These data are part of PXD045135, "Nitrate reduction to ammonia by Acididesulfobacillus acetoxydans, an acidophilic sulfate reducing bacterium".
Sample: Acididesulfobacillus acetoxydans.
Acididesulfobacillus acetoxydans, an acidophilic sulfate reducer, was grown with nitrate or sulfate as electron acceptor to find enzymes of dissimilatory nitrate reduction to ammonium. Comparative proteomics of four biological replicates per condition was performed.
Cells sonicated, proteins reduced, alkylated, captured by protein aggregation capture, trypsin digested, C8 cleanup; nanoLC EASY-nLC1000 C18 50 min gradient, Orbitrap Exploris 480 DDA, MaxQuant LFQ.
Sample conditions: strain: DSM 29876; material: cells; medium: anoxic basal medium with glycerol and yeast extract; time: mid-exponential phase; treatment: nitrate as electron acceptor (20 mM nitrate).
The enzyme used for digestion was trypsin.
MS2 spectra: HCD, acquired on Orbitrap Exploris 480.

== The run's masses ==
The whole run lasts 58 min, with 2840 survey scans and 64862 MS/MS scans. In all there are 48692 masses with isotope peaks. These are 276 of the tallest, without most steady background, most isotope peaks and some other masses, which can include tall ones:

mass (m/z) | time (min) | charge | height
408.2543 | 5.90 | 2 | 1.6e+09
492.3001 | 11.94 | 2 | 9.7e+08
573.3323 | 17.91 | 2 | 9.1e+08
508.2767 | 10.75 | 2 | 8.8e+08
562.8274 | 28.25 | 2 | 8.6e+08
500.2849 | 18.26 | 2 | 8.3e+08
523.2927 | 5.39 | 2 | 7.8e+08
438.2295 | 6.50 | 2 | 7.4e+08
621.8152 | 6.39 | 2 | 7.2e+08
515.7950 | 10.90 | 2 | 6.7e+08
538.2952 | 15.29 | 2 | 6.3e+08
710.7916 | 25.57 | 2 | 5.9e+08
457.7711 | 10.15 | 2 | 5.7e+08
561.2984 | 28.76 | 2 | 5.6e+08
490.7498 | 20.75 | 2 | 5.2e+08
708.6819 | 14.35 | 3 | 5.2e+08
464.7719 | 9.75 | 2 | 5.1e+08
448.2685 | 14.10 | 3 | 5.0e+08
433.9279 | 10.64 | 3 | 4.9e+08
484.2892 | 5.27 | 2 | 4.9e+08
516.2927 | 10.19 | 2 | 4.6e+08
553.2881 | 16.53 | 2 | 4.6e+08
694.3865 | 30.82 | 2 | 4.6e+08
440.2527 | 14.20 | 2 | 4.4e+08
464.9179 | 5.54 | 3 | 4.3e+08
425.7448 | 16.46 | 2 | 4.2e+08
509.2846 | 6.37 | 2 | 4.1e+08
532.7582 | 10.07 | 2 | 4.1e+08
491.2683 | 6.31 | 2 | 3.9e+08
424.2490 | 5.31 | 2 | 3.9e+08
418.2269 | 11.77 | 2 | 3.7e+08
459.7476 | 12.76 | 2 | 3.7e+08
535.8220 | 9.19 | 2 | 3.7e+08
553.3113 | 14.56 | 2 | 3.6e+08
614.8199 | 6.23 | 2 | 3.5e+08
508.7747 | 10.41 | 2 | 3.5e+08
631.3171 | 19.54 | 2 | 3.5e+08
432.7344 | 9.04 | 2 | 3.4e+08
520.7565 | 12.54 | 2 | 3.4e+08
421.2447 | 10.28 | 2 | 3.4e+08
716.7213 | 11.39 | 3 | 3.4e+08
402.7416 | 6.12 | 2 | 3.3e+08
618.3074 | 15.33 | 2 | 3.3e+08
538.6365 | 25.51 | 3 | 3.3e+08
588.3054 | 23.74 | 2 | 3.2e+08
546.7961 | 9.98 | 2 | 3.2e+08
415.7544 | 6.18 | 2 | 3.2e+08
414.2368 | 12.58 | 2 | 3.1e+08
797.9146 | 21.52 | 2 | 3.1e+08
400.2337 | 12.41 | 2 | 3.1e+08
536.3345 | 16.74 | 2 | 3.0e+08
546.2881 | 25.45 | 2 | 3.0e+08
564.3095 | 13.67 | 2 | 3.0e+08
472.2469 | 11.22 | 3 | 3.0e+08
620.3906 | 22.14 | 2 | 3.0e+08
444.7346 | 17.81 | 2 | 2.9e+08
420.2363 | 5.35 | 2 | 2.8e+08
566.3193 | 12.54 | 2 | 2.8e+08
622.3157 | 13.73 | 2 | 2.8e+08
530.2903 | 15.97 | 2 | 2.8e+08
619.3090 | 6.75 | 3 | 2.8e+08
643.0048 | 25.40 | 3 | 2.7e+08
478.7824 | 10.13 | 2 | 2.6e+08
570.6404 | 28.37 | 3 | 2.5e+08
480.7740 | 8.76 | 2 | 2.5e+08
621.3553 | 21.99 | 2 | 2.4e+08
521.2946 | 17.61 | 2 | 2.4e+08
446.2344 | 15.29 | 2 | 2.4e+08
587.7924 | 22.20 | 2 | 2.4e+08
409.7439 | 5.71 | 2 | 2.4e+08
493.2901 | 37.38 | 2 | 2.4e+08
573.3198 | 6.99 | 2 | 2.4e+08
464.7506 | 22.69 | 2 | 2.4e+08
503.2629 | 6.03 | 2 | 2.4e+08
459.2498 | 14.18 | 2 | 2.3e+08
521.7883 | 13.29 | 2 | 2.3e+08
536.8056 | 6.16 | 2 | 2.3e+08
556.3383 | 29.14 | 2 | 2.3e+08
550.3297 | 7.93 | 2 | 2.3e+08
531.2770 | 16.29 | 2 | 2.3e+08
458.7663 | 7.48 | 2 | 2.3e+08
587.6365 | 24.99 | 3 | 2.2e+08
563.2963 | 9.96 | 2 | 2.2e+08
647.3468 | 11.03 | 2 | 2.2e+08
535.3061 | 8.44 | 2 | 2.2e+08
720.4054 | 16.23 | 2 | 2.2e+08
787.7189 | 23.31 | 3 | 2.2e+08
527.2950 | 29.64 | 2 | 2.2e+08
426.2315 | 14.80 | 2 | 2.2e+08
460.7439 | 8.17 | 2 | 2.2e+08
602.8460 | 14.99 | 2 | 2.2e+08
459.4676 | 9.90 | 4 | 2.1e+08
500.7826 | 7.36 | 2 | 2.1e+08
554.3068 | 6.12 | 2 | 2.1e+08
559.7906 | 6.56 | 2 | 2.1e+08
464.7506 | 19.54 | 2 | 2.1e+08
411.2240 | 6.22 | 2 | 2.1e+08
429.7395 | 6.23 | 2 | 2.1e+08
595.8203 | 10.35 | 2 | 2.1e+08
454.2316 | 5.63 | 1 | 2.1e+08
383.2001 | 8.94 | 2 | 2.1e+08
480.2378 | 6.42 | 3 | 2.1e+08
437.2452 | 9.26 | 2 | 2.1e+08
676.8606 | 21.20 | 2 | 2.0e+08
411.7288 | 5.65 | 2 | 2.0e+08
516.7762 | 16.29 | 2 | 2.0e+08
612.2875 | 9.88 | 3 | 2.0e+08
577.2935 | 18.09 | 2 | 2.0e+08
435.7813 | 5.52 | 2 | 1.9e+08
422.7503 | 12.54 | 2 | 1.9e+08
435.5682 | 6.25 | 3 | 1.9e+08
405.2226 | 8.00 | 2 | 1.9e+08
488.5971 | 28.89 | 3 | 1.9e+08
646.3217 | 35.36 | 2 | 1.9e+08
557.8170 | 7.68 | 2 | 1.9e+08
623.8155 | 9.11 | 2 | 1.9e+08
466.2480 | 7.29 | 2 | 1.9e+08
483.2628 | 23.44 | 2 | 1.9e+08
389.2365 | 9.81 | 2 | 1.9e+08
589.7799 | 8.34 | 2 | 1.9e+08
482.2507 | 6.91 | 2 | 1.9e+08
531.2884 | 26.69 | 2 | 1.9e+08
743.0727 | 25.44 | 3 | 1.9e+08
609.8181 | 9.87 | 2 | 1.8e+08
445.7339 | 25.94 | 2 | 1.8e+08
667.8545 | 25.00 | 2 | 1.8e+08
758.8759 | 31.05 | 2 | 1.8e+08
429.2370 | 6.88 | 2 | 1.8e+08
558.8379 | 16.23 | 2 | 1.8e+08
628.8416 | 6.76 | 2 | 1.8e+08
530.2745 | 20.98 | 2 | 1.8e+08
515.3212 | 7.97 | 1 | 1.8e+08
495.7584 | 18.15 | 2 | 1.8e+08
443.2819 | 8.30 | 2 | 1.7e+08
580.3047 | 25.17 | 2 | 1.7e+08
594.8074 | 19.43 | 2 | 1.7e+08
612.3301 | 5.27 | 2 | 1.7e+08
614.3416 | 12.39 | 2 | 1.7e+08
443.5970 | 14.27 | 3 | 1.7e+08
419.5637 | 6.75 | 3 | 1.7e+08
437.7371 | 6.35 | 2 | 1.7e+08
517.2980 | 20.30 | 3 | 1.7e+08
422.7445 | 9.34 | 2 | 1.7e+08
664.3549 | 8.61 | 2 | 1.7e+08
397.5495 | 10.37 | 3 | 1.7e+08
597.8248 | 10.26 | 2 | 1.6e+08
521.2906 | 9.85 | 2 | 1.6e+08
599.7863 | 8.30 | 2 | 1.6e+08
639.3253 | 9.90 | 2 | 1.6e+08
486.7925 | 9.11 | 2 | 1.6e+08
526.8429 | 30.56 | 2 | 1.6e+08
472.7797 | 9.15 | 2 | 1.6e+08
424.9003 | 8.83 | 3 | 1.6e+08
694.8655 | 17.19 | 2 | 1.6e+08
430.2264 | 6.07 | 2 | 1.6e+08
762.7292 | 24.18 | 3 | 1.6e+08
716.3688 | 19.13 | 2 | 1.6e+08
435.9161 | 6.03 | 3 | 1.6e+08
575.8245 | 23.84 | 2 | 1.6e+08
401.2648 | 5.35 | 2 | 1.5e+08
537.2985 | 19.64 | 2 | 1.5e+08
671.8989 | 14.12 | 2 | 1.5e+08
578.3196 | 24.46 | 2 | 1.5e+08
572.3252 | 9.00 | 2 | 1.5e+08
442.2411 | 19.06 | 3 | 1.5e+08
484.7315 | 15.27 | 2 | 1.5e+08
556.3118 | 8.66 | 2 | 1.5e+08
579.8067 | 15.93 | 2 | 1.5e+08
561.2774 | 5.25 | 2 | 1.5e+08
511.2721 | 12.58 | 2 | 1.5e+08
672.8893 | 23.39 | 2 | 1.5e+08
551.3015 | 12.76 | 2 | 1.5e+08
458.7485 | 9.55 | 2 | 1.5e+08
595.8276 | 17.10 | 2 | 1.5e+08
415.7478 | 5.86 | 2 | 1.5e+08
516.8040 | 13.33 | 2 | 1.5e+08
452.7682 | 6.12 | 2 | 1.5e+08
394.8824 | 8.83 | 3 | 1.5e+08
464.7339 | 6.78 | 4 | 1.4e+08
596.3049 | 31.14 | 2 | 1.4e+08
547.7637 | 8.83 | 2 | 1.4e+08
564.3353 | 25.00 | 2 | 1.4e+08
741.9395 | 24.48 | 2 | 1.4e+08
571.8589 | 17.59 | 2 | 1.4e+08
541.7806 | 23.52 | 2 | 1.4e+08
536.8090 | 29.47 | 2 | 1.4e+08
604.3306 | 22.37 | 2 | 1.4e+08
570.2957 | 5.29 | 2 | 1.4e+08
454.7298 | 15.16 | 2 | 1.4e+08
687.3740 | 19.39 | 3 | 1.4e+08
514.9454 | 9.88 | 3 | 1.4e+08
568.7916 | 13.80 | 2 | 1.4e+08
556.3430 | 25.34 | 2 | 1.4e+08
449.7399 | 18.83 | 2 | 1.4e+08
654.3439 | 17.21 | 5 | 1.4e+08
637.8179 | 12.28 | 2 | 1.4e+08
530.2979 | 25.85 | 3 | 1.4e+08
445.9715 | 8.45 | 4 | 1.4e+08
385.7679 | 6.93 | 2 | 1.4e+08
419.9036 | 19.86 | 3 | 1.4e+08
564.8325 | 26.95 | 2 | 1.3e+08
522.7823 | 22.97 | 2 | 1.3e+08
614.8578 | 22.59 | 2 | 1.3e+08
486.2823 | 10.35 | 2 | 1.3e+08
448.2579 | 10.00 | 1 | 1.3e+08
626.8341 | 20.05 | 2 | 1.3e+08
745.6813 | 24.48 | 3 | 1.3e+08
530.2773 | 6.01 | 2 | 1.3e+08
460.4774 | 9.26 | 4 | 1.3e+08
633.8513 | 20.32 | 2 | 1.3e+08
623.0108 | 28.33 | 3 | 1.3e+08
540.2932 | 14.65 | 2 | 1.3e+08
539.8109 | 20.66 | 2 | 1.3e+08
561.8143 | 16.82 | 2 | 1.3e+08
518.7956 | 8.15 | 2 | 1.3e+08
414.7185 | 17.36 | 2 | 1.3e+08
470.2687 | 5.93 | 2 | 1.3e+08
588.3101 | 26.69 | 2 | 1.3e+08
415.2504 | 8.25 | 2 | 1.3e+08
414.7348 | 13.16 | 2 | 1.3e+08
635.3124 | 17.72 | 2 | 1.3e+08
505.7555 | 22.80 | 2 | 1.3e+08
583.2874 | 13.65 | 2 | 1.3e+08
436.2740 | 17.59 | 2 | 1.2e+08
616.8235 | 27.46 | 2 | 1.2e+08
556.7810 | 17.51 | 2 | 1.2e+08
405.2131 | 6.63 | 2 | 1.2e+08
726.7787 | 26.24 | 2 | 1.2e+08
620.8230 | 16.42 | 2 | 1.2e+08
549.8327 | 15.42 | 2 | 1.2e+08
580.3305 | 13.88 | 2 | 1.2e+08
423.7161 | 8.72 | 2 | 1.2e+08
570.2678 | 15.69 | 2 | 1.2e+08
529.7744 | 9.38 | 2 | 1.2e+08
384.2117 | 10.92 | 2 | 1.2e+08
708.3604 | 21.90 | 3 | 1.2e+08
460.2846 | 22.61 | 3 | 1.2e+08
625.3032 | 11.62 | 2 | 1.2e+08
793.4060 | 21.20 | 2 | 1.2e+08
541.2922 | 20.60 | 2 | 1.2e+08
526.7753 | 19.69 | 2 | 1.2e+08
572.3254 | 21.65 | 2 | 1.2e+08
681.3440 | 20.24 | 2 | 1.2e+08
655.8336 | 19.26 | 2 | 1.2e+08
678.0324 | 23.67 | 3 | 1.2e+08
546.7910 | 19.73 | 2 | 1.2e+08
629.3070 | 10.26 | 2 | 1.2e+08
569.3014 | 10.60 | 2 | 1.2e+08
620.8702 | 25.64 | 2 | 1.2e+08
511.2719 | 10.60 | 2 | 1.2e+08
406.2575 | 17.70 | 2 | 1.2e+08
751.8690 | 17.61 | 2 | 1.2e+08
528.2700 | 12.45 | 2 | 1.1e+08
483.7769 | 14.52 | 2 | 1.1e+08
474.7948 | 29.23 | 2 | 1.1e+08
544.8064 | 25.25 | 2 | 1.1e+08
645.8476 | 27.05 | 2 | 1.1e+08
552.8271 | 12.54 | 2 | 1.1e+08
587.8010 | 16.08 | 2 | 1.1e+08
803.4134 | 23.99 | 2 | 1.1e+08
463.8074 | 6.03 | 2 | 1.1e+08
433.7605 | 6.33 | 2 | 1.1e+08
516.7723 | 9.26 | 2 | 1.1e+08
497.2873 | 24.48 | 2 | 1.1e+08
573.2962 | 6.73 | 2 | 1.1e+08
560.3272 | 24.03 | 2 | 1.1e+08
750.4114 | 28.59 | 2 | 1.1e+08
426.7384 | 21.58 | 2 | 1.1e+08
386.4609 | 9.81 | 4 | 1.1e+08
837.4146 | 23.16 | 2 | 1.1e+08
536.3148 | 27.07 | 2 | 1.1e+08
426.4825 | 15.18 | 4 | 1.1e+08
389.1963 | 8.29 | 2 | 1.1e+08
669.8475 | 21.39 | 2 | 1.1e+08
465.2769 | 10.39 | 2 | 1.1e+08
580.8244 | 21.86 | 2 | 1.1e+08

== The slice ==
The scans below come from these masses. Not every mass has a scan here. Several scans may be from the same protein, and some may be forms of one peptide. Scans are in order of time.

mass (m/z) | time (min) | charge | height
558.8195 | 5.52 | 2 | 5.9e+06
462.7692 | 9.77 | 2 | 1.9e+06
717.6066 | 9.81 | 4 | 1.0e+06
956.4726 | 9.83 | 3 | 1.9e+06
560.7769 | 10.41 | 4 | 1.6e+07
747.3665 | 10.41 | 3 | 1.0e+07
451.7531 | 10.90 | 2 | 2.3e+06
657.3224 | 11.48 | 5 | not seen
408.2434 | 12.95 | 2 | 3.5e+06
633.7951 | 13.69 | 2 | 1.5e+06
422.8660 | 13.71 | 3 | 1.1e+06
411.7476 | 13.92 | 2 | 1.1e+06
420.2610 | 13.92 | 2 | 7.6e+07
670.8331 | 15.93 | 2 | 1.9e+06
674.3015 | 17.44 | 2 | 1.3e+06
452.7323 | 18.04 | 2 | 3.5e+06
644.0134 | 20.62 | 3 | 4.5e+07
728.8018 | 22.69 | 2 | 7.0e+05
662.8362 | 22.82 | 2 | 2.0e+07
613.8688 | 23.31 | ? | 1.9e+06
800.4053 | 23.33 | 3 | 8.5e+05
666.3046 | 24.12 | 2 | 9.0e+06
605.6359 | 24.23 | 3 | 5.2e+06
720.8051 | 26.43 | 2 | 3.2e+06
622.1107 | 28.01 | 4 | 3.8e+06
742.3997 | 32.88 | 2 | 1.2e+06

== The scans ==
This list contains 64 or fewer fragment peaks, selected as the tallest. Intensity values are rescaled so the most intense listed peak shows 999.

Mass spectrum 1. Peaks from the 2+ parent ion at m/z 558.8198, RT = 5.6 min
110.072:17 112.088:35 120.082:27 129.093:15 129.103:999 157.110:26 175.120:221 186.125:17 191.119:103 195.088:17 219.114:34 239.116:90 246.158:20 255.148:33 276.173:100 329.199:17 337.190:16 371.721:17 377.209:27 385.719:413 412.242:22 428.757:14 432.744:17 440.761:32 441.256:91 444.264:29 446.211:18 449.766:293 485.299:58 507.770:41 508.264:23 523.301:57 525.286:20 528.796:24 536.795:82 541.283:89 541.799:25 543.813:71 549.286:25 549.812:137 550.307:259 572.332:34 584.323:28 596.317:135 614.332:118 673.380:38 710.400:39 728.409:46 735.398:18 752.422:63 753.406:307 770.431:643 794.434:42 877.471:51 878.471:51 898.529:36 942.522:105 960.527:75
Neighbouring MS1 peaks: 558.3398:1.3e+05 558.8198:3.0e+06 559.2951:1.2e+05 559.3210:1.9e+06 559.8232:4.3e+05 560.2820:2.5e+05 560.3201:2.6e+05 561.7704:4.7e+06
What each peak is:
* 112.088 = Imm-R-NH3
* 120.082 = Imm-F
* 157.110 = y1-H2O
* 175.120 = y1
* 191.119 = a2
* 219.114 = b2
* 276.173 = int FK
* 329.199 = b3-H2O
* 337.190 = y6++
* 377.209 = y7-NH3++
* 385.719 = y7++
* 440.761 = y8-H2O++
* 441.256 = y8-NH3++
* 444.264 = b4
* 449.766 = y8++
* 485.299 = y4
* 523.301 = y9++
* 549.812 = parent-H2O++
* 550.307 = parent-NH3++
* 572.332 = y5
* 596.317 = int PTSPGR
* 614.332 = b6-H2O
* 673.380 = y6
* 752.422 = y7-H2O
* 753.406 = y7-NH3
* 770.431 = y7
* 898.529 = y8
* 942.522 = b9
Top hit: AFKPTSPGRR (confidence 0.99)

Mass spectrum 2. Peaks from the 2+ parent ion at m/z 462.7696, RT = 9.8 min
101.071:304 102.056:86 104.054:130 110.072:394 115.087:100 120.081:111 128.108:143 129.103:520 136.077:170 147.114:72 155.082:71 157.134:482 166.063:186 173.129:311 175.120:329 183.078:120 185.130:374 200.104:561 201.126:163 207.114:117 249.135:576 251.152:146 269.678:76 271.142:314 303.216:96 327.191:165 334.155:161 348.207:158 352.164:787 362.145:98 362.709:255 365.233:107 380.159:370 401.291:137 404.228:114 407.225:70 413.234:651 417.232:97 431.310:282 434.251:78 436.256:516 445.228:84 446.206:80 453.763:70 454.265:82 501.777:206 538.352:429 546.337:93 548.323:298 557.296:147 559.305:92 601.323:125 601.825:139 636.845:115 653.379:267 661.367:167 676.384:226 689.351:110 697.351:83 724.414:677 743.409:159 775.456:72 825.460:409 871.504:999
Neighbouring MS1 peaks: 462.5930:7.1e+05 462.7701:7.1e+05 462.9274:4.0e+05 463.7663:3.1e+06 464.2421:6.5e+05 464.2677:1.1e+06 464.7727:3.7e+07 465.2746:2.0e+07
What each peak is:
* 110.072 = Imm-H
* 173.129 = a2
* 175.120 = y1
* 201.126 = b2
* 269.678 = y4++
* 327.191 = y5++
* 362.709 = y6++
* 401.291 = y3
* 404.228 = y7-H2O++
* 413.234 = y7++
* 453.763 = parent-H2O++
* 538.352 = y4
* 653.379 = y5
* 724.414 = y6
* 825.460 = y7
Top hit: VTADHLIR (confidence 0.99)

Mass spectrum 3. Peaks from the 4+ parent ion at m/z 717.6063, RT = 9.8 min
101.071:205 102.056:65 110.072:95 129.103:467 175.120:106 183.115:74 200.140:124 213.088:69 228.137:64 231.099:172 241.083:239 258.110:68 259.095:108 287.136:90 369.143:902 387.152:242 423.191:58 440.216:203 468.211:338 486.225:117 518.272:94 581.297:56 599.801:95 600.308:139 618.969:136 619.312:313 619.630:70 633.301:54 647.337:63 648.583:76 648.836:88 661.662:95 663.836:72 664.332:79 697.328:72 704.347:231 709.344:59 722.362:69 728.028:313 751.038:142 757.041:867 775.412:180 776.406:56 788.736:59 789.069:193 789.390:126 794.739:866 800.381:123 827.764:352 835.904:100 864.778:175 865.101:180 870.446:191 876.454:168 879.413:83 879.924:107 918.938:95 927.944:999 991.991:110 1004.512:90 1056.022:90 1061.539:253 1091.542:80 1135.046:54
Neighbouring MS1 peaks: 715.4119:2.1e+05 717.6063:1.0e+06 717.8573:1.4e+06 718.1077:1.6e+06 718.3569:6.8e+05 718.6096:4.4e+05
What each peak is:
* 101.071 = Imm-Q
* 102.056 = a1
* 110.072 = Imm-H
* 175.120 = y1
* 200.140 = int AK
* 228.137 = int QV
* 231.099 = a2
* 241.083 = b2-H2O
* 258.110 = int EQ
* 259.095 = b2
* 287.136 = int GQT
* 369.143 = b3-H2O
* 387.152 = b3
* 468.211 = b4-H2O
* 486.225 = b4
* 518.272 = y5
* 581.297 = b5-H2O
* 599.801 = y12++
* 600.308 = y12++ 13C
* 618.969 = y20+++
* 619.312 = y6
* 661.662 = y21+++
* 663.836 = y14++
* 664.332 = y14++ 13C
* 704.347 = y23+++
* 728.028 = y24+++
* 757.041 = y25+++
* 775.412 = y8
* 794.739 = y26+++
* 800.381 = y17++
* 827.764 = y27+++
* 835.904 = y18++
* 870.446 = y28+++
* 876.454 = y9
* 879.413 = y19++
* 918.938 = y20-H2O++
* 927.944 = y20++
* 991.991 = y21++
* 1004.512 = y10
* 1056.022 = y23++
* 1061.539 = y11
* 1091.542 = y24++
* 1135.046 = y25++
Top hit: EEQVLSAGAKPSAGSEAGHGQTGVTGSQAR (confidence 0.99)

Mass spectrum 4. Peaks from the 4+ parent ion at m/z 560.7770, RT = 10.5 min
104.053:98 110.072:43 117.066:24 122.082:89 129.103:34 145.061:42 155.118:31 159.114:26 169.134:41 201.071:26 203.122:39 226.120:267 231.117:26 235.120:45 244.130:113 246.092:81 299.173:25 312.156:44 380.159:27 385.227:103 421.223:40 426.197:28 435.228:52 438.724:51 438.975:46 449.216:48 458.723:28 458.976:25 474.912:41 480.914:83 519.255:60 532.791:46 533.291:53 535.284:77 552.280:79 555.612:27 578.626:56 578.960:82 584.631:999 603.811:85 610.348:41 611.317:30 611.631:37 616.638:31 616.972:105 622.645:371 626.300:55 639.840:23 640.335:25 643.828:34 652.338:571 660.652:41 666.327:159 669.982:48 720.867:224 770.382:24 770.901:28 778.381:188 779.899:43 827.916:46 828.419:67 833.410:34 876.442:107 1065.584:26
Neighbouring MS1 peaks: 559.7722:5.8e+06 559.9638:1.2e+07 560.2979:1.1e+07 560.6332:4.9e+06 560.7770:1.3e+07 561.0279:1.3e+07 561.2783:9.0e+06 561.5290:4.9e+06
What each peak is:
* 104.053 = Imm-M
* 110.072 = Imm-H
* 117.066 = a2
* 145.061 = b2
* 203.122 = int VM-CO
* 226.120 = b3-H2O
* 231.117 = int VM
* 235.120 = int HP
* 244.130 = b3
* 246.092 = int MN
* 312.156 = int PVD
* 385.227 = y7++
* 435.228 = y13+++
* 449.216 = int PVDH
* 480.914 = y14+++
* 519.255 = y15+++
* 535.284 = y11++
* 552.280 = y16+++
* 584.631 = y17+++
* 603.811 = y12++
* 622.645 = y18+++
* 643.828 = y13-NH3++
* 652.338 = y13++
* 666.327 = y19+++
* 720.867 = y14++
* 778.381 = y15++
* 827.916 = y16++
* 828.419 = y16++ 13C
* 876.442 = y17++
Top hit: GSVMNPVDHPHGGGEGRNPIGR (confidence 0.99)

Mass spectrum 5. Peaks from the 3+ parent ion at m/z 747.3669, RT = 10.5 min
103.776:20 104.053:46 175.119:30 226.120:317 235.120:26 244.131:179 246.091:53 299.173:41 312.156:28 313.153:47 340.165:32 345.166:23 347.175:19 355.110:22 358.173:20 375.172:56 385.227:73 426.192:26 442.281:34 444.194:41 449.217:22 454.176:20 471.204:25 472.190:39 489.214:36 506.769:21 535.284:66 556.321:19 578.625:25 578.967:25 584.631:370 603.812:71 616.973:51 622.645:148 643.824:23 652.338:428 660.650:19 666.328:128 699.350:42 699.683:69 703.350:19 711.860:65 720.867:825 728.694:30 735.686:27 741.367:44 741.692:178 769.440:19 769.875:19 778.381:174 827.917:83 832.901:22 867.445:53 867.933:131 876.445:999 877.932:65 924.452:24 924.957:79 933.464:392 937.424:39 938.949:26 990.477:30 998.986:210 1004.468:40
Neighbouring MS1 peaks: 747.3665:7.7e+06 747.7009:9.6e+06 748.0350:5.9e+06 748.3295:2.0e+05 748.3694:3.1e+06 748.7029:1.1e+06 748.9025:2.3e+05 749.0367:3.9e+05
The same neutral mass as scan 4, at another charge and at about the same time. Recurring here: that scan's y11++, y12++, y13++, y14++, y15++, y16++, y17++ and y19+++.
What each peak is:
* 104.053 = Imm-M
* 175.119 = y1
* 226.120 = b3-H2O
* 235.120 = int HP
* 244.131 = b3
* 246.091 = int MN
* 312.156 = int PVD
* 347.175 = a4
* 375.172 = b4
* 385.227 = y7++
* 442.281 = y4
* 449.217 = int PVDH
* 471.204 = b5-H2O
* 472.190 = b5-NH3
* 489.214 = b5
* 506.769 = y10++
* 535.284 = y11++
* 556.321 = y5
* 603.812 = y12++
* 643.824 = y13-NH3++
* 652.338 = y13++
* 666.328 = y19+++
* 699.350 = y20+++
* 699.683 = y20+++ 13C
* 711.860 = y14-H2O++
* 720.867 = y14++
* 741.367 = parent-H2O+++
* 741.692 = parent-NH3+++
* 769.440 = y7
* 769.875 = y15-NH3++
* 778.381 = y15++
* 827.917 = y16++
* 867.445 = y17-H2O++
* 867.933 = y17-NH3++
* 876.445 = y17++
* 924.452 = y18-H2O++
* 924.957 = y18-NH3++
* 933.464 = y18++
* 937.424 = b9
* 990.477 = y19-NH3++
* 998.986 = y19++
Top hit: GSVMNPVDHPHGGGEGRNPIGR (confidence 0.99)

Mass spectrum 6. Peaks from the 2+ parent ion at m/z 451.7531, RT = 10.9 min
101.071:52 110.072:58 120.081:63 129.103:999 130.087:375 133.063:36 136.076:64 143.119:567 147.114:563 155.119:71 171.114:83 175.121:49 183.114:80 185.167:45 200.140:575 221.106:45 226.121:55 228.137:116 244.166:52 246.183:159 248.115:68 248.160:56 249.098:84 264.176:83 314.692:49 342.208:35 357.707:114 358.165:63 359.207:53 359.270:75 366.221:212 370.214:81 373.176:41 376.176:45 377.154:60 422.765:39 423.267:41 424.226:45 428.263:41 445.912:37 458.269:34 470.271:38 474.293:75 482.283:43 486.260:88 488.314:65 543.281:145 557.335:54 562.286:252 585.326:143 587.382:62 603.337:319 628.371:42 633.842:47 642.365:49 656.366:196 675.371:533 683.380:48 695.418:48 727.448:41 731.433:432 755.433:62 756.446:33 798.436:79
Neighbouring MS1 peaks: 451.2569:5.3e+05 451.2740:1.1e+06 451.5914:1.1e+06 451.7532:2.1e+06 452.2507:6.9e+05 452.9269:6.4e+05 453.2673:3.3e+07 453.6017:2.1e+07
What each peak is:
* 101.071 = Imm-Q
* 129.103 = y1-H2O
* 130.087 = y1-NH3
* 147.114 = y1
* 200.140 = a2
* 228.137 = b2
* 248.160 = y2
* 562.286 = y5
* 675.371 = y6
Top hit: NILGQETK (confidence 0.90)

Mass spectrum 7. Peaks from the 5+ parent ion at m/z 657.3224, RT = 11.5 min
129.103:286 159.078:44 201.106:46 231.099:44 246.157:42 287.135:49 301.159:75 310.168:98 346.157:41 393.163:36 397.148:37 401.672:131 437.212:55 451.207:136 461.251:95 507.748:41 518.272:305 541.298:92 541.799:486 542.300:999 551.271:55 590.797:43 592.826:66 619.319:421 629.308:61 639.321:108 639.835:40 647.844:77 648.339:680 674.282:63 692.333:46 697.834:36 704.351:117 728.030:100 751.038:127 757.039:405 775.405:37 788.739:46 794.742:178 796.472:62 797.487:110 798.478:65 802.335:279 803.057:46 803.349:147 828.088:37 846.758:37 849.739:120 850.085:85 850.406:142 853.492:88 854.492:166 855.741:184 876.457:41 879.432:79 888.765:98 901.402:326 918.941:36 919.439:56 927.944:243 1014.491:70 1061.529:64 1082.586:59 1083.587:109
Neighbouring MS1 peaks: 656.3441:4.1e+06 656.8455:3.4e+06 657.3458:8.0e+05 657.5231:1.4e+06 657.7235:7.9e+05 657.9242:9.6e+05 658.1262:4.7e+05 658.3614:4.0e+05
Relative to scan 3, the neutral mass is about 415.18 Da heavier. The peaks in common include scan 3's y8, y9, y11, y20++, y23+++, y24+++, y25+++ and y26+++. Shifted by that mass: that scan's b2 to 674.282 (b6 here), b3 to 802.335 (b7 here), b4 to 901.402 (b8 here).
What each peak is:
* 159.078 = int SA
* 246.157 = y2
* 287.135 = int GQT
* 301.159 = y6-H2O++
* 310.168 = y6++
* 393.163 = b7-NH3++
* 401.672 = b7++
* 451.207 = b8++
* 461.251 = y4
* 507.748 = b9++
* 518.272 = y5
* 551.271 = b10++
* 590.797 = y12-H2O++
* 619.319 = y6
* 674.282 = b6
* 704.351 = y23+++
* 728.030 = y24+++
* 757.039 = y25+++
* 775.405 = y8
* 794.742 = y26+++
* 802.335 = b7
* 803.057 = b25+++
* 855.741 = b27+++
* 876.457 = y9
* 888.765 = b28+++
* 901.402 = b8
* 918.941 = y20-H2O++
* 919.439 = y20-NH3++
* 927.944 = y20++
* 1014.491 = b9
* 1061.529 = y11
Top hit: DGSREEQVLSAGAKPSAGSEAGHGQTGVTGSQAR (confidence 0.90)

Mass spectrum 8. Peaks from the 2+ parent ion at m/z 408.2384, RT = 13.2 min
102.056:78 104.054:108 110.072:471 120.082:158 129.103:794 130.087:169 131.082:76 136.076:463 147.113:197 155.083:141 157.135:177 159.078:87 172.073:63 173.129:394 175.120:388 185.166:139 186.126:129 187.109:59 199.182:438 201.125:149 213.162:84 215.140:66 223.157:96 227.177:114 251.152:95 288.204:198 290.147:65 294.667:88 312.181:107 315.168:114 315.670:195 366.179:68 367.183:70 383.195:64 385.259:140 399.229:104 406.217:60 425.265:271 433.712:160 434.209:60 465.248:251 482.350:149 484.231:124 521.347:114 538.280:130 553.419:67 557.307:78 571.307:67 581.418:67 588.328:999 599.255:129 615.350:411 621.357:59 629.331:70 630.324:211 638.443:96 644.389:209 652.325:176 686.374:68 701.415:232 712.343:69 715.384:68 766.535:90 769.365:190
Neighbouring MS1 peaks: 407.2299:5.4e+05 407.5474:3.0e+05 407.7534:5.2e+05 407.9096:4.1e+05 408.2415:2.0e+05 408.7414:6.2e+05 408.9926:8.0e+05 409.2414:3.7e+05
What each peak is:
* 102.056 = Imm-E
* 173.129 = a2
* 175.120 = y1
* 201.125 = b2
* 288.204 = y2
* 385.259 = y3
* 399.229 = parent-H2O++
* 615.350 = y5
Top hit: SLTEPLR (confidence 0.90)
Probably co-isolated: IRVLVGKPGLDGHDR [z=4] - y2 290.147, b4 482.350, y4 484.231, b5 581.418, y5 599.255, b6 638.443, y6 712.343, b7 766.535, y7 769.365

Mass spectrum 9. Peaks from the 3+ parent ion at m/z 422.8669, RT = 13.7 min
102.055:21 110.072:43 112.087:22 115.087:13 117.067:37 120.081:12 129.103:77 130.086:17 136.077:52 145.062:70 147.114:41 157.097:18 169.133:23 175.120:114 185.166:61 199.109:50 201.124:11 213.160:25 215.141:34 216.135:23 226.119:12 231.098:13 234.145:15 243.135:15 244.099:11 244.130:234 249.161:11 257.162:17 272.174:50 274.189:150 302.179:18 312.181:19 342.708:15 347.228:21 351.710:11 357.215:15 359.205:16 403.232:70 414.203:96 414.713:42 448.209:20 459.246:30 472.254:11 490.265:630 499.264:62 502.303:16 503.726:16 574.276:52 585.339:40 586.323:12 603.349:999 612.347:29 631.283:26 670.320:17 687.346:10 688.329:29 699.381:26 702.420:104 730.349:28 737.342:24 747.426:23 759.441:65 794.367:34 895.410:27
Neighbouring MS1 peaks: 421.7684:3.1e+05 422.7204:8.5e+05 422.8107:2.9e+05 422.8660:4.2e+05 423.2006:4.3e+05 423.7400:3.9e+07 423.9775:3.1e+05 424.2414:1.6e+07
What each peak is:
* 102.055 = Imm-E
* 110.072 = Imm-H
* 112.087 = Imm-R-NH3
* 120.081 = Imm-F
* 136.077 = Imm-Y
* 175.120 = y1
* 215.141 = a2
* 243.135 = b2
* 312.181 = y2
* 448.209 = y7++
* 459.246 = y3
* 503.726 = y8-H2O++
* 574.276 = y4
* 737.342 = y5
* 794.367 = y6
* 895.410 = y7
Top hit: IEETGYDFHR (confidence 0.90)
Probably co-isolated: SGVLSEVR [z=2] - b2 145.062, b3 244.130, y2 274.189, b4 357.215, y3 403.232, y4 490.265, y5 603.349, y6 702.420, y7 759.441

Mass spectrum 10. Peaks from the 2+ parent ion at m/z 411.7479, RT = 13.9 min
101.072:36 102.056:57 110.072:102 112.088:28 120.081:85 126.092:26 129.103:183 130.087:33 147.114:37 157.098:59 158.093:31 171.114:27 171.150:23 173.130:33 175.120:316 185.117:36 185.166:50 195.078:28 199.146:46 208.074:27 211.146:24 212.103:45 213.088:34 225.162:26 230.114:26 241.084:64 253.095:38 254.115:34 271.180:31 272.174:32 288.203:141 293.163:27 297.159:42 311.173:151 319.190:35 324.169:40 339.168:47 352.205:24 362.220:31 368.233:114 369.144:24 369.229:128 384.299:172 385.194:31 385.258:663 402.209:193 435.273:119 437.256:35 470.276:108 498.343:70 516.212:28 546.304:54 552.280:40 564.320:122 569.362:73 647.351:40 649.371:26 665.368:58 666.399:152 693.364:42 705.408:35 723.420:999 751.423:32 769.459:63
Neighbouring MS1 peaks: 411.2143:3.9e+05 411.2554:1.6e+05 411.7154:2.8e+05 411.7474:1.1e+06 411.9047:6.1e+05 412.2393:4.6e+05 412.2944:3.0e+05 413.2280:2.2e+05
What each peak is:
* 112.088 = Imm-R-NH3
* 129.103 = a2
* 157.098 = b2
* 158.093 = y1-NH3
* 175.120 = y1
* 211.146 = int LP
* 254.115 = b3
* 271.180 = y2-NH3
* 288.203 = y2
* 339.168 = int GN(-nh3)AL
* 368.233 = y3-NH3
* 385.258 = y3
* 498.343 = y4
* 649.371 = y6-NH3
* 666.399 = y6
* 723.420 = y7
Top hit: VGN(-nh3)ALPLR (confidence 0.75)

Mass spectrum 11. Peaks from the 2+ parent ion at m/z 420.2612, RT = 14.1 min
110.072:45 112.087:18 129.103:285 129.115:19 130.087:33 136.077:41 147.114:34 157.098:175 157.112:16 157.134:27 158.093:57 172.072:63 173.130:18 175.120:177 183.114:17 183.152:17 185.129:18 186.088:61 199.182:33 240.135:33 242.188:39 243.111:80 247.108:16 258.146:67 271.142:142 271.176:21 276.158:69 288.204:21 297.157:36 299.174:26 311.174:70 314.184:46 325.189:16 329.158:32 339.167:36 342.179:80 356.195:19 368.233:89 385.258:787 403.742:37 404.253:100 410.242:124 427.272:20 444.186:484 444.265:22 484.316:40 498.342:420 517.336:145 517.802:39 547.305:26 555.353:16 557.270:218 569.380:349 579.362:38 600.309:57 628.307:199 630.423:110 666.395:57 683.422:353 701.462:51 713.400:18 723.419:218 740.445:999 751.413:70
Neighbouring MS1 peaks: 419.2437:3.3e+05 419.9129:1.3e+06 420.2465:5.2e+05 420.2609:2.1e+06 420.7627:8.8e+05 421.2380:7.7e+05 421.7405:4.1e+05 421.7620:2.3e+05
What each peak is:
* 112.087 = Imm-R-NH3
* 129.103 = a2
* 129.115 = Imm-R
* 157.098 = b2
* 157.134 = int AL-CO
* 158.093 = y1-NH3
* 172.072 = int GN
* 175.120 = y1
* 185.129 = int AL
* 186.088 = int NA
* 243.111 = int GNA
* 271.142 = b3
* 271.176 = y2-NH3
* 288.204 = y2
* 299.174 = int NAL
* 314.184 = a4
* 342.179 = b4
* 356.195 = int GNAL
* 368.233 = y3-NH3
* 385.258 = y3
* 498.342 = y4
* 569.380 = y5
* 666.395 = y6-NH3
* 683.422 = y6
* 723.419 = y7-NH3
* 740.445 = y7
Top hit: VGNALPLR (confidence 0.99)
Probably co-isolated: RGDDLALLKEK [z=3] - y1 147.114, y2 276.158, b3 329.158, y3 404.253, b4 444.186, y4 517.336, b5 557.270, b6 628.307, y5 630.423, y6 701.462

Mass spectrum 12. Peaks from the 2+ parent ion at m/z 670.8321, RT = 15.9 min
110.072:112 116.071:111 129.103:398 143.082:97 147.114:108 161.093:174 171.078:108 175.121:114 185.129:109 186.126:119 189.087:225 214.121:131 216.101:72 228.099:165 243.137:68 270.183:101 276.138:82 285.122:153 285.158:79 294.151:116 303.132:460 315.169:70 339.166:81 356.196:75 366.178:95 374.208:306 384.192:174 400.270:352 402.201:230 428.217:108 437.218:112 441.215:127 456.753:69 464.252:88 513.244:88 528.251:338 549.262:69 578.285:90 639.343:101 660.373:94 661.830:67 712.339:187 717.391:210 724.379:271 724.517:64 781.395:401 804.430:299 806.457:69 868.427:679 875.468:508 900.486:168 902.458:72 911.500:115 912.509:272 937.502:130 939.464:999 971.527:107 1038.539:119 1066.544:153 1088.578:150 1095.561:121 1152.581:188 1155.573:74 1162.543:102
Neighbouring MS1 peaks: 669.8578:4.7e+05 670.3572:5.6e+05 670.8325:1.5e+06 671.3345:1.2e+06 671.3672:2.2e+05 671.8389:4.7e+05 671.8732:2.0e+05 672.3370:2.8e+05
What each peak is:
* 129.103 = y1-H2O
* 147.114 = y1
* 161.093 = a2
* 171.078 = b2-H2O
* 189.087 = b2
* 214.121 = int GGV
* 216.101 = int TGG
* 228.099 = b3-H2O
* 276.138 = y2-H2O
* 285.122 = b4-H2O
* 285.158 = int GGVA
* 294.151 = y2
* 303.132 = b4
* 315.169 = int TGGV
* 374.208 = a5
* 384.192 = b5-H2O
* 402.201 = b5
* 441.215 = y3
* 464.252 = y4-CH4SO
* 528.251 = y4
* 660.373 = y6-CH4SO
* 661.830 = parent-H2O++
* 724.379 = y6
* 781.395 = y7
* 804.430 = y8-CH4SO
* 868.427 = y8
* 875.468 = y9-CH4SO
* 939.464 = y9
* 1038.539 = y10
* 1088.578 = y12-CH4SO
* 1095.561 = y11
* 1152.581 = y12
Top hit: STGGVASGPVSFM(ox)K (confidence 0.99)

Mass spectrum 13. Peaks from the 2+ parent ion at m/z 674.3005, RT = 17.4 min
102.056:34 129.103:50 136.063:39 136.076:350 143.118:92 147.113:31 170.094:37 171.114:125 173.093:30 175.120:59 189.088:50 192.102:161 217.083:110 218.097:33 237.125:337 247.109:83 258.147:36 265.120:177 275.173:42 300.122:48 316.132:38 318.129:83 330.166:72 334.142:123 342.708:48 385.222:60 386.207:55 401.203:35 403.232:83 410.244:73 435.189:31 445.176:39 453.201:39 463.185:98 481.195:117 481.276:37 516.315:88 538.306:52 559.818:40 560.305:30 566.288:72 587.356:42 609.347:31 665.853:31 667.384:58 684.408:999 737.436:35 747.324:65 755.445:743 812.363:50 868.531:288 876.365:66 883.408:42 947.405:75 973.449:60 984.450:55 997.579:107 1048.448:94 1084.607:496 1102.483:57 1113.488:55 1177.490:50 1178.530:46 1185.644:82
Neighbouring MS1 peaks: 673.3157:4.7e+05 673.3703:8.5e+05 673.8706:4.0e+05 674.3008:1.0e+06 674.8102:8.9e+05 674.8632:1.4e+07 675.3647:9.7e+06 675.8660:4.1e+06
What each peak is:
* 102.056 = Imm-E
* 136.076 = Imm-Y
* 143.118 = a2
* 171.114 = b2
* 175.120 = y1
* 401.203 = b4
* 747.324 = y5
* 812.363 = y6-CH4SO
* 876.365 = y6
* 947.405 = y7
* 984.450 = y8-CH4SO
* 1048.448 = y8
* 1113.488 = y9-CH4SO
* 1177.490 = y9
Top hit: VAETAEDM(ox)FYR (confidence 0.90)
Probably co-isolated: YTSEIAPALQQK [z=2] - y1 147.113, b2 265.120, y2 275.173, y3 403.232, b4 481.195, y4 516.315, y5 587.356, y6 684.408, y7 755.445, y8 868.531, y9 997.579, y10 1084.607

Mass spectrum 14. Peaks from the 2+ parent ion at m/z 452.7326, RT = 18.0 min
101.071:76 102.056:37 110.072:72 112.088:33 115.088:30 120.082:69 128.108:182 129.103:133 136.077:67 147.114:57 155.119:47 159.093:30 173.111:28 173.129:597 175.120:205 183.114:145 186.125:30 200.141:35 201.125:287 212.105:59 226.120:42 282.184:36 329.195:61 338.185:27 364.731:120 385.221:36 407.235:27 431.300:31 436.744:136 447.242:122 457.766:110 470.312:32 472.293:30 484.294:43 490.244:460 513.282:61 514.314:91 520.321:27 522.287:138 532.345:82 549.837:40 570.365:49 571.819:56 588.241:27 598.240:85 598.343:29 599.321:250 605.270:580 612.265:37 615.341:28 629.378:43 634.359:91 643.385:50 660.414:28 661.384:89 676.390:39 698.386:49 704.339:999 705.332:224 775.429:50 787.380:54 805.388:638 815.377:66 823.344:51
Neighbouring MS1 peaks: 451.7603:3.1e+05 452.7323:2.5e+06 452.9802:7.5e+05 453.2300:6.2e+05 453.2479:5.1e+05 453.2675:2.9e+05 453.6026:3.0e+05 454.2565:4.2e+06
What each peak is:
* 102.056 = Imm-E
* 112.088 = Imm-R-NH3
* 159.093 = Imm-W
* 173.129 = a2
* 175.120 = y1
* 183.114 = b2-H2O
* 201.125 = b2
* 282.184 = b3-H2O
* 490.244 = y3
* 588.241 = y4-NH3
* 605.270 = y4
* 704.339 = y5
* 787.380 = y6-H2O
* 805.388 = y6
Top hit: VTVDWER (confidence 0.99)
Probably co-isolated: RIDVDVQTGKVK [z=3] - y1 147.114, b3 385.221, y4 431.300, b4 484.294, y5 532.345, b5 599.321, b6 698.386

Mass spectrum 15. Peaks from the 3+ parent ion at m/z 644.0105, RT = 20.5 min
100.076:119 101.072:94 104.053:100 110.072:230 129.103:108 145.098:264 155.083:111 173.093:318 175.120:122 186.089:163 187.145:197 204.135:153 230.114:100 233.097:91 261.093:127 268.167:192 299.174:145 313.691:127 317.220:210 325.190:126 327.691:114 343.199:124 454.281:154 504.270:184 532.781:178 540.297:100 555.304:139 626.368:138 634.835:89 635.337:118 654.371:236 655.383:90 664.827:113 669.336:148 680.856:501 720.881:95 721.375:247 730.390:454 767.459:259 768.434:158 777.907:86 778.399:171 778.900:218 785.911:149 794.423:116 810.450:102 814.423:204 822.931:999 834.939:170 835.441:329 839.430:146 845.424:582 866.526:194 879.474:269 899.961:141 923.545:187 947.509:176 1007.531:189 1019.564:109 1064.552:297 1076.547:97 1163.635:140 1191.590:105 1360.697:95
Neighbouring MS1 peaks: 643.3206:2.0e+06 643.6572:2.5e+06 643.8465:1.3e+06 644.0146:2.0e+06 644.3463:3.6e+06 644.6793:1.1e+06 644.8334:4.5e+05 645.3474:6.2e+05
What each peak is:
* 101.072 = Imm-Q
* 110.072 = Imm-H
* 129.103 = y1-H2O
* 145.098 = a2
* 155.083 = b2-H2O
* 173.093 = b2
* 186.089 = int GQ
* 204.135 = y2
* 268.167 = b3-H2O
* 299.174 = int IGQ
* 317.220 = y3
* 325.190 = b4-H2O
* 343.199 = b4
* 454.281 = y4
* 680.856 = y12++
* 730.390 = y13++
* 785.911 = y14-NH3++
* 794.423 = y14++
* 810.450 = y7
* 814.423 = y15-NH3++
* 822.931 = y15++
* 879.474 = y16++
* 947.509 = y8
* 1076.547 = y9
* 1360.697 = y12
Top hit: ATIGQVGNLEHENIHLGK (confidence 0.99)
Probably co-isolated: IRGNNVLVGPAAVEHLDR [z=3] - y1 175.120, b5 555.304, b6 654.371, y5 669.336, b7 767.459, b8 866.526, b9 923.545, y9 1007.531, y10 1064.552

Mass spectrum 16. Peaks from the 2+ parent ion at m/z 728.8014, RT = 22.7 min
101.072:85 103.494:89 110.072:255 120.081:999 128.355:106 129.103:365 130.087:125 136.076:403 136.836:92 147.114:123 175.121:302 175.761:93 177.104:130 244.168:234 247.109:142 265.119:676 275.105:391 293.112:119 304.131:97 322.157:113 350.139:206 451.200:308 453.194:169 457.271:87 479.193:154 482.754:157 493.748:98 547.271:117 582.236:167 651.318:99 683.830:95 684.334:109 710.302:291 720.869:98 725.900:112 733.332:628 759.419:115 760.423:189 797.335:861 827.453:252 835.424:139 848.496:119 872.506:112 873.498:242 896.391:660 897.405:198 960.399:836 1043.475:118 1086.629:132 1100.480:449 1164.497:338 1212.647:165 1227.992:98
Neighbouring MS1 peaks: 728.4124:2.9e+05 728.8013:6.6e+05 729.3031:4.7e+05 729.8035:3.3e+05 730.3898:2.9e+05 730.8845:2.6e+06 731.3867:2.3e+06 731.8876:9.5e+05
What each peak is:
* 101.072 = Imm-Q
* 120.081 = Imm-F
* 136.076 = Imm-Y
* 175.121 = y1
* 265.119 = a2
* 275.105 = b2-H2O
* 293.112 = b2
* 322.157 = y2
* 350.139 = b3
* 453.194 = y3
* 479.193 = b4-H2O
* 582.236 = y4
* 710.302 = y5
* 733.332 = y6-CH4SO
* 797.335 = y6
* 960.399 = y7
* 1043.475 = y8-CH4SO
* 1164.497 = y9
Top hit: EYGFYSQEMM(ox)R (confidence 0.90) / EYGFYSQEM(ox)MR (confidence 0.10)

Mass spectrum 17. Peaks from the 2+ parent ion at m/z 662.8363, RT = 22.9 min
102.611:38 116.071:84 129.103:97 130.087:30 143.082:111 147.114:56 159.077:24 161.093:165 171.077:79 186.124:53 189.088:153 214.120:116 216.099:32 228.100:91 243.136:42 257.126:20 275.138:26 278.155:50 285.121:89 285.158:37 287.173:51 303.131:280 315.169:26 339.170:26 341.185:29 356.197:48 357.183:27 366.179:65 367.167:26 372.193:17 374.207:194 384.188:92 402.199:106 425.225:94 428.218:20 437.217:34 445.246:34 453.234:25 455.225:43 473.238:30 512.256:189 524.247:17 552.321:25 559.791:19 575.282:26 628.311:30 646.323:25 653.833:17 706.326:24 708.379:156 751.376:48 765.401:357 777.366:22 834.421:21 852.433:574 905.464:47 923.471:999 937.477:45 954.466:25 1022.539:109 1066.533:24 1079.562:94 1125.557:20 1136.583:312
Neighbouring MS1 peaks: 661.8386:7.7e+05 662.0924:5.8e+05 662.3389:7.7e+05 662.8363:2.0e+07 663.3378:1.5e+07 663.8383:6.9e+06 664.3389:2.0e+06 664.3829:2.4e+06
Compared with scan 12, the neutral mass is about 15.99 Da lighter. Recurring here: scan 12's b2, b4, b5 and y1. Moved by the same mass: that scan's y2 to 278.155, y3 to 425.225, y4 to 512.256, y6 to 708.379, y7 to 765.401.
What each peak is:
* 129.103 = y1-H2O
* 130.087 = y1-NH3
* 147.114 = y1
* 159.077 = int TG
* 161.093 = a2
* 171.077 = b2-H2O
* 189.088 = b2
* 214.120 = int GGV
* 216.099 = int TGG
* 228.100 = b3-H2O
* 275.138 = a4
* 278.155 = y2
* 285.121 = b4-H2O
* 285.158 = int GGVA
* 303.131 = b4
* 315.169 = int TGGV
* 341.185 = int SGPV
* 374.207 = a5
* 384.188 = b5-H2O
* 402.199 = b5
* 425.225 = y3
* 445.246 = a6
* 453.234 = y9-H2O++
* 455.225 = b6-H2O
* 473.238 = b6
* 512.256 = y4
* 559.791 = y12-H2O++
* 653.833 = parent-H2O++
* 708.379 = y6
* 765.401 = y7
* 834.421 = y8-H2O
* 852.433 = y8
* 905.464 = y9-H2O
* 923.471 = y9
* 1022.539 = y10
* 1079.562 = y11
* 1136.583 = y12
Top hit: STGGVASGPVSFMK (confidence 0.99)

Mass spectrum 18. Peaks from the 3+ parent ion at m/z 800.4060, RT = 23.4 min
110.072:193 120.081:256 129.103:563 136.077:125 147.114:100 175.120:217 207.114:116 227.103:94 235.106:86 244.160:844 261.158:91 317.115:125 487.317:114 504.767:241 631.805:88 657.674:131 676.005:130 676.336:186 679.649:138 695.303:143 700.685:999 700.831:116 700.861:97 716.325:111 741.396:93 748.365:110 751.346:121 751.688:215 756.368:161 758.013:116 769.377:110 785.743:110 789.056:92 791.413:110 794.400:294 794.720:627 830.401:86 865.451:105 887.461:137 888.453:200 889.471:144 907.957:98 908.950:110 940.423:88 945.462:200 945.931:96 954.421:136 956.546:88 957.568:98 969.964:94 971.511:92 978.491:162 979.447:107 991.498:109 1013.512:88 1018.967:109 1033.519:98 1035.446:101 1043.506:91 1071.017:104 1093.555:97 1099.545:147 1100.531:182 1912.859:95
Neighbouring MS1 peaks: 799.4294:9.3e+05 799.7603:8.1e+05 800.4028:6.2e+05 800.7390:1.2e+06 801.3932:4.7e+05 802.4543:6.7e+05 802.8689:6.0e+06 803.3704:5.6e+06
What each peak is:
* 120.081 = Imm-F
* 136.077 = Imm-Y
* 175.120 = y1
* 244.160 = y4++
* 487.317 = y4
* 504.767 = y9++
* 631.805 = b11++
* 700.685 = y18+++
* 716.325 = b13-NH3++
* 741.396 = b7
* 748.365 = y6-NH3
* 756.368 = y13++
* 794.400 = parent-H2O+++
* 794.720 = parent-NH3+++
* 888.453 = b8
* 907.957 = y16++
* 991.498 = y9-NH3
* 1099.545 = b10
* 1912.859 = b17
Top hit: LADERGVFPNYEGSVYDGVRR (confidence 0.90)

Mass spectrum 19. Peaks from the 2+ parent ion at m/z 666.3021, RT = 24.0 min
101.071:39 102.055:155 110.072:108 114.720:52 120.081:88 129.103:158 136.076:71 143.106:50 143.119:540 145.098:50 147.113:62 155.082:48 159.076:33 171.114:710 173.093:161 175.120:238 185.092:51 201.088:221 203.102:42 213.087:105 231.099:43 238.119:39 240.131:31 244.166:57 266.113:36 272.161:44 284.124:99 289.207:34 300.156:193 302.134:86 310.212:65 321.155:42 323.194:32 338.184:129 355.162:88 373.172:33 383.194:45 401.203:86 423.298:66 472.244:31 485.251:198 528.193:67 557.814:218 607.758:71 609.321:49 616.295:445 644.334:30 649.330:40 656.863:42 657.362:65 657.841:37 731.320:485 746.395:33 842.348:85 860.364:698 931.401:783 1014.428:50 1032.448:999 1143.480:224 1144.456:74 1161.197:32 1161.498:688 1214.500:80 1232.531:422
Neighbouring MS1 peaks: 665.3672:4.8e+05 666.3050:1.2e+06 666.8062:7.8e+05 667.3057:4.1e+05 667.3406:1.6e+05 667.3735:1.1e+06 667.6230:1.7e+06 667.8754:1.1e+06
Against scan 13, this peptide measures about 16.00 Da lighter. Recurring here: scan 13's b2, b4 and y1. Moved by the same mass: scan 13's y5 to 731.320, y6 to 860.364, y7 to 931.401, y8 to 1032.448, y9 to 1161.498.
What each peak is:
* 102.055 = Imm-E
* 120.081 = Imm-F
* 136.076 = Imm-Y
* 143.119 = a2
* 145.098 = int TA-CO
* 155.082 = int TA-H2O
* 171.114 = b2
* 173.093 = int TA
* 175.120 = y1
* 201.088 = int AE
* 203.102 = int ET-CO
* 213.087 = int ET-H2O
* 231.099 = int ET
* 272.161 = a3
* 284.124 = int AET-H2O
* 300.156 = b3
* 302.134 = int AET
* 321.155 = y2-NH3
* 338.184 = y2
* 373.172 = int AETA
* 383.194 = b4-H2O
* 401.203 = b4
* 472.244 = b5
* 485.251 = y3
* 607.758 = y10-H2O++
* 616.295 = y4
* 731.320 = y5
* 842.348 = y6-H2O
* 860.364 = y6
* 931.401 = y7
* 1032.448 = y8
* 1143.480 = y9-H2O
* 1144.456 = y9-NH3
* 1161.498 = y9
* 1232.531 = y10
Top hit: VAETAEDMFYR (confidence 0.99)

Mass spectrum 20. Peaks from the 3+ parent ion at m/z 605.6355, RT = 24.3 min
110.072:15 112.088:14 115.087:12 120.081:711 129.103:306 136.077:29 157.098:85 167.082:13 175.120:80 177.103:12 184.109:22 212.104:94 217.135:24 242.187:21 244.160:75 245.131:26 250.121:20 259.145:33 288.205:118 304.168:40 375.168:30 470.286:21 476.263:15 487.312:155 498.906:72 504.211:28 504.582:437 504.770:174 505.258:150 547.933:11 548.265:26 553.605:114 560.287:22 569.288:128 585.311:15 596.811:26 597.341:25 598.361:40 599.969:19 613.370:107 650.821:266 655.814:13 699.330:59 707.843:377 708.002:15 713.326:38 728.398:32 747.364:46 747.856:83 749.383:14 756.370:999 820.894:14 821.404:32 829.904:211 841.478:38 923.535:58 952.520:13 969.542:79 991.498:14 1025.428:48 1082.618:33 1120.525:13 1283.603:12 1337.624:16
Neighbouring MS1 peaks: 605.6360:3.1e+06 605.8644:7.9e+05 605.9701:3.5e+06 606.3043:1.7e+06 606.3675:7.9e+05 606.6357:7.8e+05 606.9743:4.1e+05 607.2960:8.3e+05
Against scan 18, this peptide measures about 584.31 Da lighter. Recurring here: scan 18's y1, y4, y4++, y9++ and y13++.
What each peak is:
* 112.088 = Imm-R-NH3
* 120.081 = Imm-F
* 129.103 = a2
* 136.077 = Imm-Y
* 157.098 = b2
* 175.120 = y1
* 184.109 = int PN-CO
* 212.104 = int PN
* 217.135 = int FP-CO
* 244.160 = y4++
* 245.131 = int FP
* 304.168 = b3
* 375.168 = int PNY
* 470.286 = y4-NH3
* 487.312 = y4
* 504.211 = int PNYE
* 504.582 = y13+++
* 504.770 = y9++
* 553.605 = y14+++
* 560.287 = y10-H2O++
* 569.288 = y10++
* 585.311 = y5-NH3
* 650.821 = y11++
* 699.330 = y12-NH3++
* 707.843 = y12++
* 747.364 = y13-H2O++
* 747.856 = y13-NH3++
* 756.370 = y13++
* 820.894 = b15++
* 829.904 = y14++
* 991.498 = y9-NH3
* 1283.603 = y11-NH3
Top hit: GVFPNYEGSVYDGVRR (confidence 0.99)
Probably co-isolated: KIQLDPIDLR [z=2] - b2 242.187, y2 288.205, b5 598.361, y5 613.370, y6 728.398, y7 841.478, y8 969.542, y9 1082.618

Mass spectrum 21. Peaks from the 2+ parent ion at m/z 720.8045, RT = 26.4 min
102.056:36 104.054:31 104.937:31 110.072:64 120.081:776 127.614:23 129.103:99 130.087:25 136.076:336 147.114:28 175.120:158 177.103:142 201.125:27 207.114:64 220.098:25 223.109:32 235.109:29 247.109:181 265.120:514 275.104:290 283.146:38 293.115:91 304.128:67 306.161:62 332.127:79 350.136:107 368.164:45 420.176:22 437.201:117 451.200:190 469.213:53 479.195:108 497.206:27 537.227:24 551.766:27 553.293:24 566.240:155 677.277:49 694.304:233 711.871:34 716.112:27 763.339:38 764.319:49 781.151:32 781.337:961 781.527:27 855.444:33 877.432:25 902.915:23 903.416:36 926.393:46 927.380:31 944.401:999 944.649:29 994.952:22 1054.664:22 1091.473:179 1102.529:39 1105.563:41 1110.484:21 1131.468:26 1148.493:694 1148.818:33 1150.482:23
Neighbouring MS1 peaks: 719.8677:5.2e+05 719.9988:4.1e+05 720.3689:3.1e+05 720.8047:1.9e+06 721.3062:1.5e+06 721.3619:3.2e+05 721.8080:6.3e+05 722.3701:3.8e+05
Against scan 16, this peptide measures about 15.99 Da lighter. Shared peaks include that scan's b2, b3 and y1. Moved by the same mass: that scan's y2 to 306.161, y3 to 437.201, y4 to 566.240, y5 to 694.304, y6 to 781.337.
What each peak is:
* 102.056 = a1
* 104.054 = Imm-M
* 120.081 = Imm-F
* 136.076 = Imm-Y
* 175.120 = y1
* 265.120 = a2
* 275.104 = b2-H2O
* 293.115 = b2
* 306.161 = y2
* 332.127 = b3-H2O
* 350.136 = b3
* 368.164 = int YGF
* 420.176 = y3-NH3
* 437.201 = y3
* 469.213 = a4
* 479.195 = b4-H2O
* 497.206 = b4
* 566.240 = y4
* 677.277 = y5-NH3
* 694.304 = y5
* 781.337 = y6
* 926.393 = y7-H2O
* 927.380 = y7-NH3
* 944.401 = y7
* 1091.473 = y8
* 1131.468 = y9-NH3
* 1148.493 = y9
Top hit: EYGFYSQEMMR (confidence 0.99)

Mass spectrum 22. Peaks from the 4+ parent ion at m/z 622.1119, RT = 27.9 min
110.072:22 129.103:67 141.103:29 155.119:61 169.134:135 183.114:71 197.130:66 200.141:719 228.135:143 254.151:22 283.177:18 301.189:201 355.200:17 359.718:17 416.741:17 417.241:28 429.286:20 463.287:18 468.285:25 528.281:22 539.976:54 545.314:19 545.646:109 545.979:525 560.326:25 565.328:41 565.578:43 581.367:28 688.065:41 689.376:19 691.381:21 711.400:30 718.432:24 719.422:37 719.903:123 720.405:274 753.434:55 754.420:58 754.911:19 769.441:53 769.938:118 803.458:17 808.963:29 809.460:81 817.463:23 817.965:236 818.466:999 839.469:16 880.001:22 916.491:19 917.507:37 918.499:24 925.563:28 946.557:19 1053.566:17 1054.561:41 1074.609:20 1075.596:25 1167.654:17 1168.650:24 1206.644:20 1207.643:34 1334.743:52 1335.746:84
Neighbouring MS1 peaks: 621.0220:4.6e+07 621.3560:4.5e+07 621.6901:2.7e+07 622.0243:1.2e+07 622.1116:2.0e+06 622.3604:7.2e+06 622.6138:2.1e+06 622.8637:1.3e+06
What each peak is:
* 110.072 = Imm-H
* 200.141 = a2
* 228.135 = b2
* 463.287 = y9++
* 565.328 = y21++++
* 565.578 = y21++++ 13C
* 688.065 = y19+++
* 753.434 = y21+++
* 839.469 = y15++
* 925.563 = y9
Top hit: NIPVGTLLHNIEMKPGKGAQLVR (confidence 0.60)

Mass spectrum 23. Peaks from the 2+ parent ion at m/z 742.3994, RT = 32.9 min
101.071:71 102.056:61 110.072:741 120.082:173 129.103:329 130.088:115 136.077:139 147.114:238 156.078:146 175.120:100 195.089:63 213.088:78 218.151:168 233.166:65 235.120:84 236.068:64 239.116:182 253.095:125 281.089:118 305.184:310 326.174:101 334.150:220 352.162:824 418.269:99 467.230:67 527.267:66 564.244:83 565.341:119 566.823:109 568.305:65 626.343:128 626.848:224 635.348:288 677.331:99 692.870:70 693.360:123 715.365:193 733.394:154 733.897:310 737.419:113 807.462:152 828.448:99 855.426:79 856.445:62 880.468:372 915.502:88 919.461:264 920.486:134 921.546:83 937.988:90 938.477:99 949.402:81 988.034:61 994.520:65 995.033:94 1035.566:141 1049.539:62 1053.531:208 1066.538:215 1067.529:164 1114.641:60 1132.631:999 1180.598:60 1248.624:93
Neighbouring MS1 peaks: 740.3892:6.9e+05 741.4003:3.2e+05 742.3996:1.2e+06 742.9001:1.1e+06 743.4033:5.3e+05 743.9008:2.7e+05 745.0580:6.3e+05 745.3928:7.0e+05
What each peak is:
* 102.056 = Imm-E
* 110.072 = Imm-H
* 120.082 = Imm-F
* 129.103 = y1-H2O
* 130.088 = y1-NH3
* 147.114 = y1
* 213.088 = int PD
* 218.151 = y2
* 235.120 = int HP
* 253.095 = int DH
* 305.184 = y3
* 326.174 = int PDI
* 334.150 = b3-H2O
* 352.162 = b3
* 418.269 = y4
* 564.244 = b5
* 565.341 = y5
* 566.823 = y10++
* 568.305 = int PDILE
* 626.343 = y11-H2O++
* 626.848 = y11-NH3++
* 635.348 = y11++
* 677.331 = b6
* 692.870 = y12++
* 715.365 = int PDILEF
* 733.394 = parent-H2O++
* 733.897 = parent-NH3++
* 807.462 = y7
* 919.461 = b8
* 1035.566 = y9
* 1066.538 = b9
* 1114.641 = y10-H2O
* 1132.631 = y10
* 1248.624 = b11-H2O
Top hit: VDHPDILEFISAK (confidence 0.99)

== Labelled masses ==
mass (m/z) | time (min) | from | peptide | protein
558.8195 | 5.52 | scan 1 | AFKPTSPGRR | rplB
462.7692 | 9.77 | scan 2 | VTADHLIR | Ribonucleoside-diphosphate reductase (A0A8S0VVS0)
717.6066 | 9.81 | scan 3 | EEQVLSAGAKPSAGSEAGHGQTGVTGSQAR | Ribonucleoside-diphosphate reductase (A0A8S0VVS0)
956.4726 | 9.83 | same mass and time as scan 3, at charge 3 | EEQVLSAGAKPSAGSEAGHGQTGVTGSQAR | Ribonucleoside-diphosphate reductase (A0A8S0VVS0)
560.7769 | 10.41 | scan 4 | GSVMNPVDHPHGGGEGRNPIGR | rplB
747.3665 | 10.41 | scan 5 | GSVMNPVDHPHGGGEGRNPIGR | rplB
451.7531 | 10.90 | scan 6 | NILGQETK | Ribonucleoside-diphosphate reductase (A0A8S0VVS0)
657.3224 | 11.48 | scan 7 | DGSREEQVLSAGAKPSAGSEAGHGQTGVTGSQAR | Ribonucleoside-diphosphate reductase (A0A8S0VVS0)
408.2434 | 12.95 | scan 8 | SLTEPLR | rplB
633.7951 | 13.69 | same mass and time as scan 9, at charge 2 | IEETGYDFHR | Ribonucleoside-diphosphate reductase (A0A8S0VVS0)
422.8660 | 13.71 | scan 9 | IEETGYDFHR | Ribonucleoside-diphosphate reductase (A0A8S0VVS0)
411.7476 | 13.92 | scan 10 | VGN(-nh3)ALPLR (uncertain) | rplB, if the peptide is right
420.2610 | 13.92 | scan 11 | VGNALPLR | rplB
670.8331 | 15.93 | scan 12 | STGGVASGPVSFM(ox)K | Ribonucleoside-diphosphate reductase (A0A8S0VVS0)
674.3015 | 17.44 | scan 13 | VAETAEDM(ox)FYR | Ribonucleoside-diphosphate reductase (A0A8S0VVS0)
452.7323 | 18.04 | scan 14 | VTVDWER | Ribonucleoside-diphosphate reductase (A0A8S0VVS0)
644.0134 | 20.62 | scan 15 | ATIGQVGNLEHENIHLGK | rplB
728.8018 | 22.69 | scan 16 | EYGFYSQEMM(ox)R (site uncertain) | Ribonucleoside-diphosphate reductase (A0A8S0VVS0)
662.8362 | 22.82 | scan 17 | STGGVASGPVSFMK | Ribonucleoside-diphosphate reductase (A0A8S0VVS0)
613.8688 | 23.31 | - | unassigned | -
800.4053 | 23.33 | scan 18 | LADERGVFPNYEGSVYDGVRR | Ribonucleoside-diphosphate reductase (A0A8S0VVS0)
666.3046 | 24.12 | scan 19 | VAETAEDMFYR | Ribonucleoside-diphosphate reductase (A0A8S0VVS0)
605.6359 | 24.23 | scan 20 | GVFPNYEGSVYDGVRR | Ribonucleoside-diphosphate reductase (A0A8S0VVS0)
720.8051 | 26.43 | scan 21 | EYGFYSQEMMR | Ribonucleoside-diphosphate reductase (A0A8S0VVS0)
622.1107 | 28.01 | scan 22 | NIPVGTLLHNIEMKPGKGAQLVR (uncertain) | rplB, if the peptide is right
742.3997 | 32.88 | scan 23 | VDHPDILEFISAK | Ribonucleoside-diphosphate reductase (A0A8S0VVS0)

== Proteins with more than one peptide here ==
- Scans 1, 4, 5, 8, 11 and 15: 5 peptides of Large ribosomal subunit protein uL2 (rplB, A0A8S0WLR4). These scans cover residues 5-14, 32-38, 126-133, 190-207 and 222-243 of its 275 residues. Scans 10 and 22 may belong here too.
- Scans 2, 3, 6, 7, 9, 12, 13, 14, 16, 17, 18, 19, 20, 21 and 23: 12 peptides of Ribonucleoside-diphosphate reductase (DEACI_0682, A0A8S0VVS0). These scans cover residues 36-46, 146-159, 184-196, 302-309, 345-352, 485-494, 679-685, 766-786, 842-852 and 935-968 of its 1198 residues.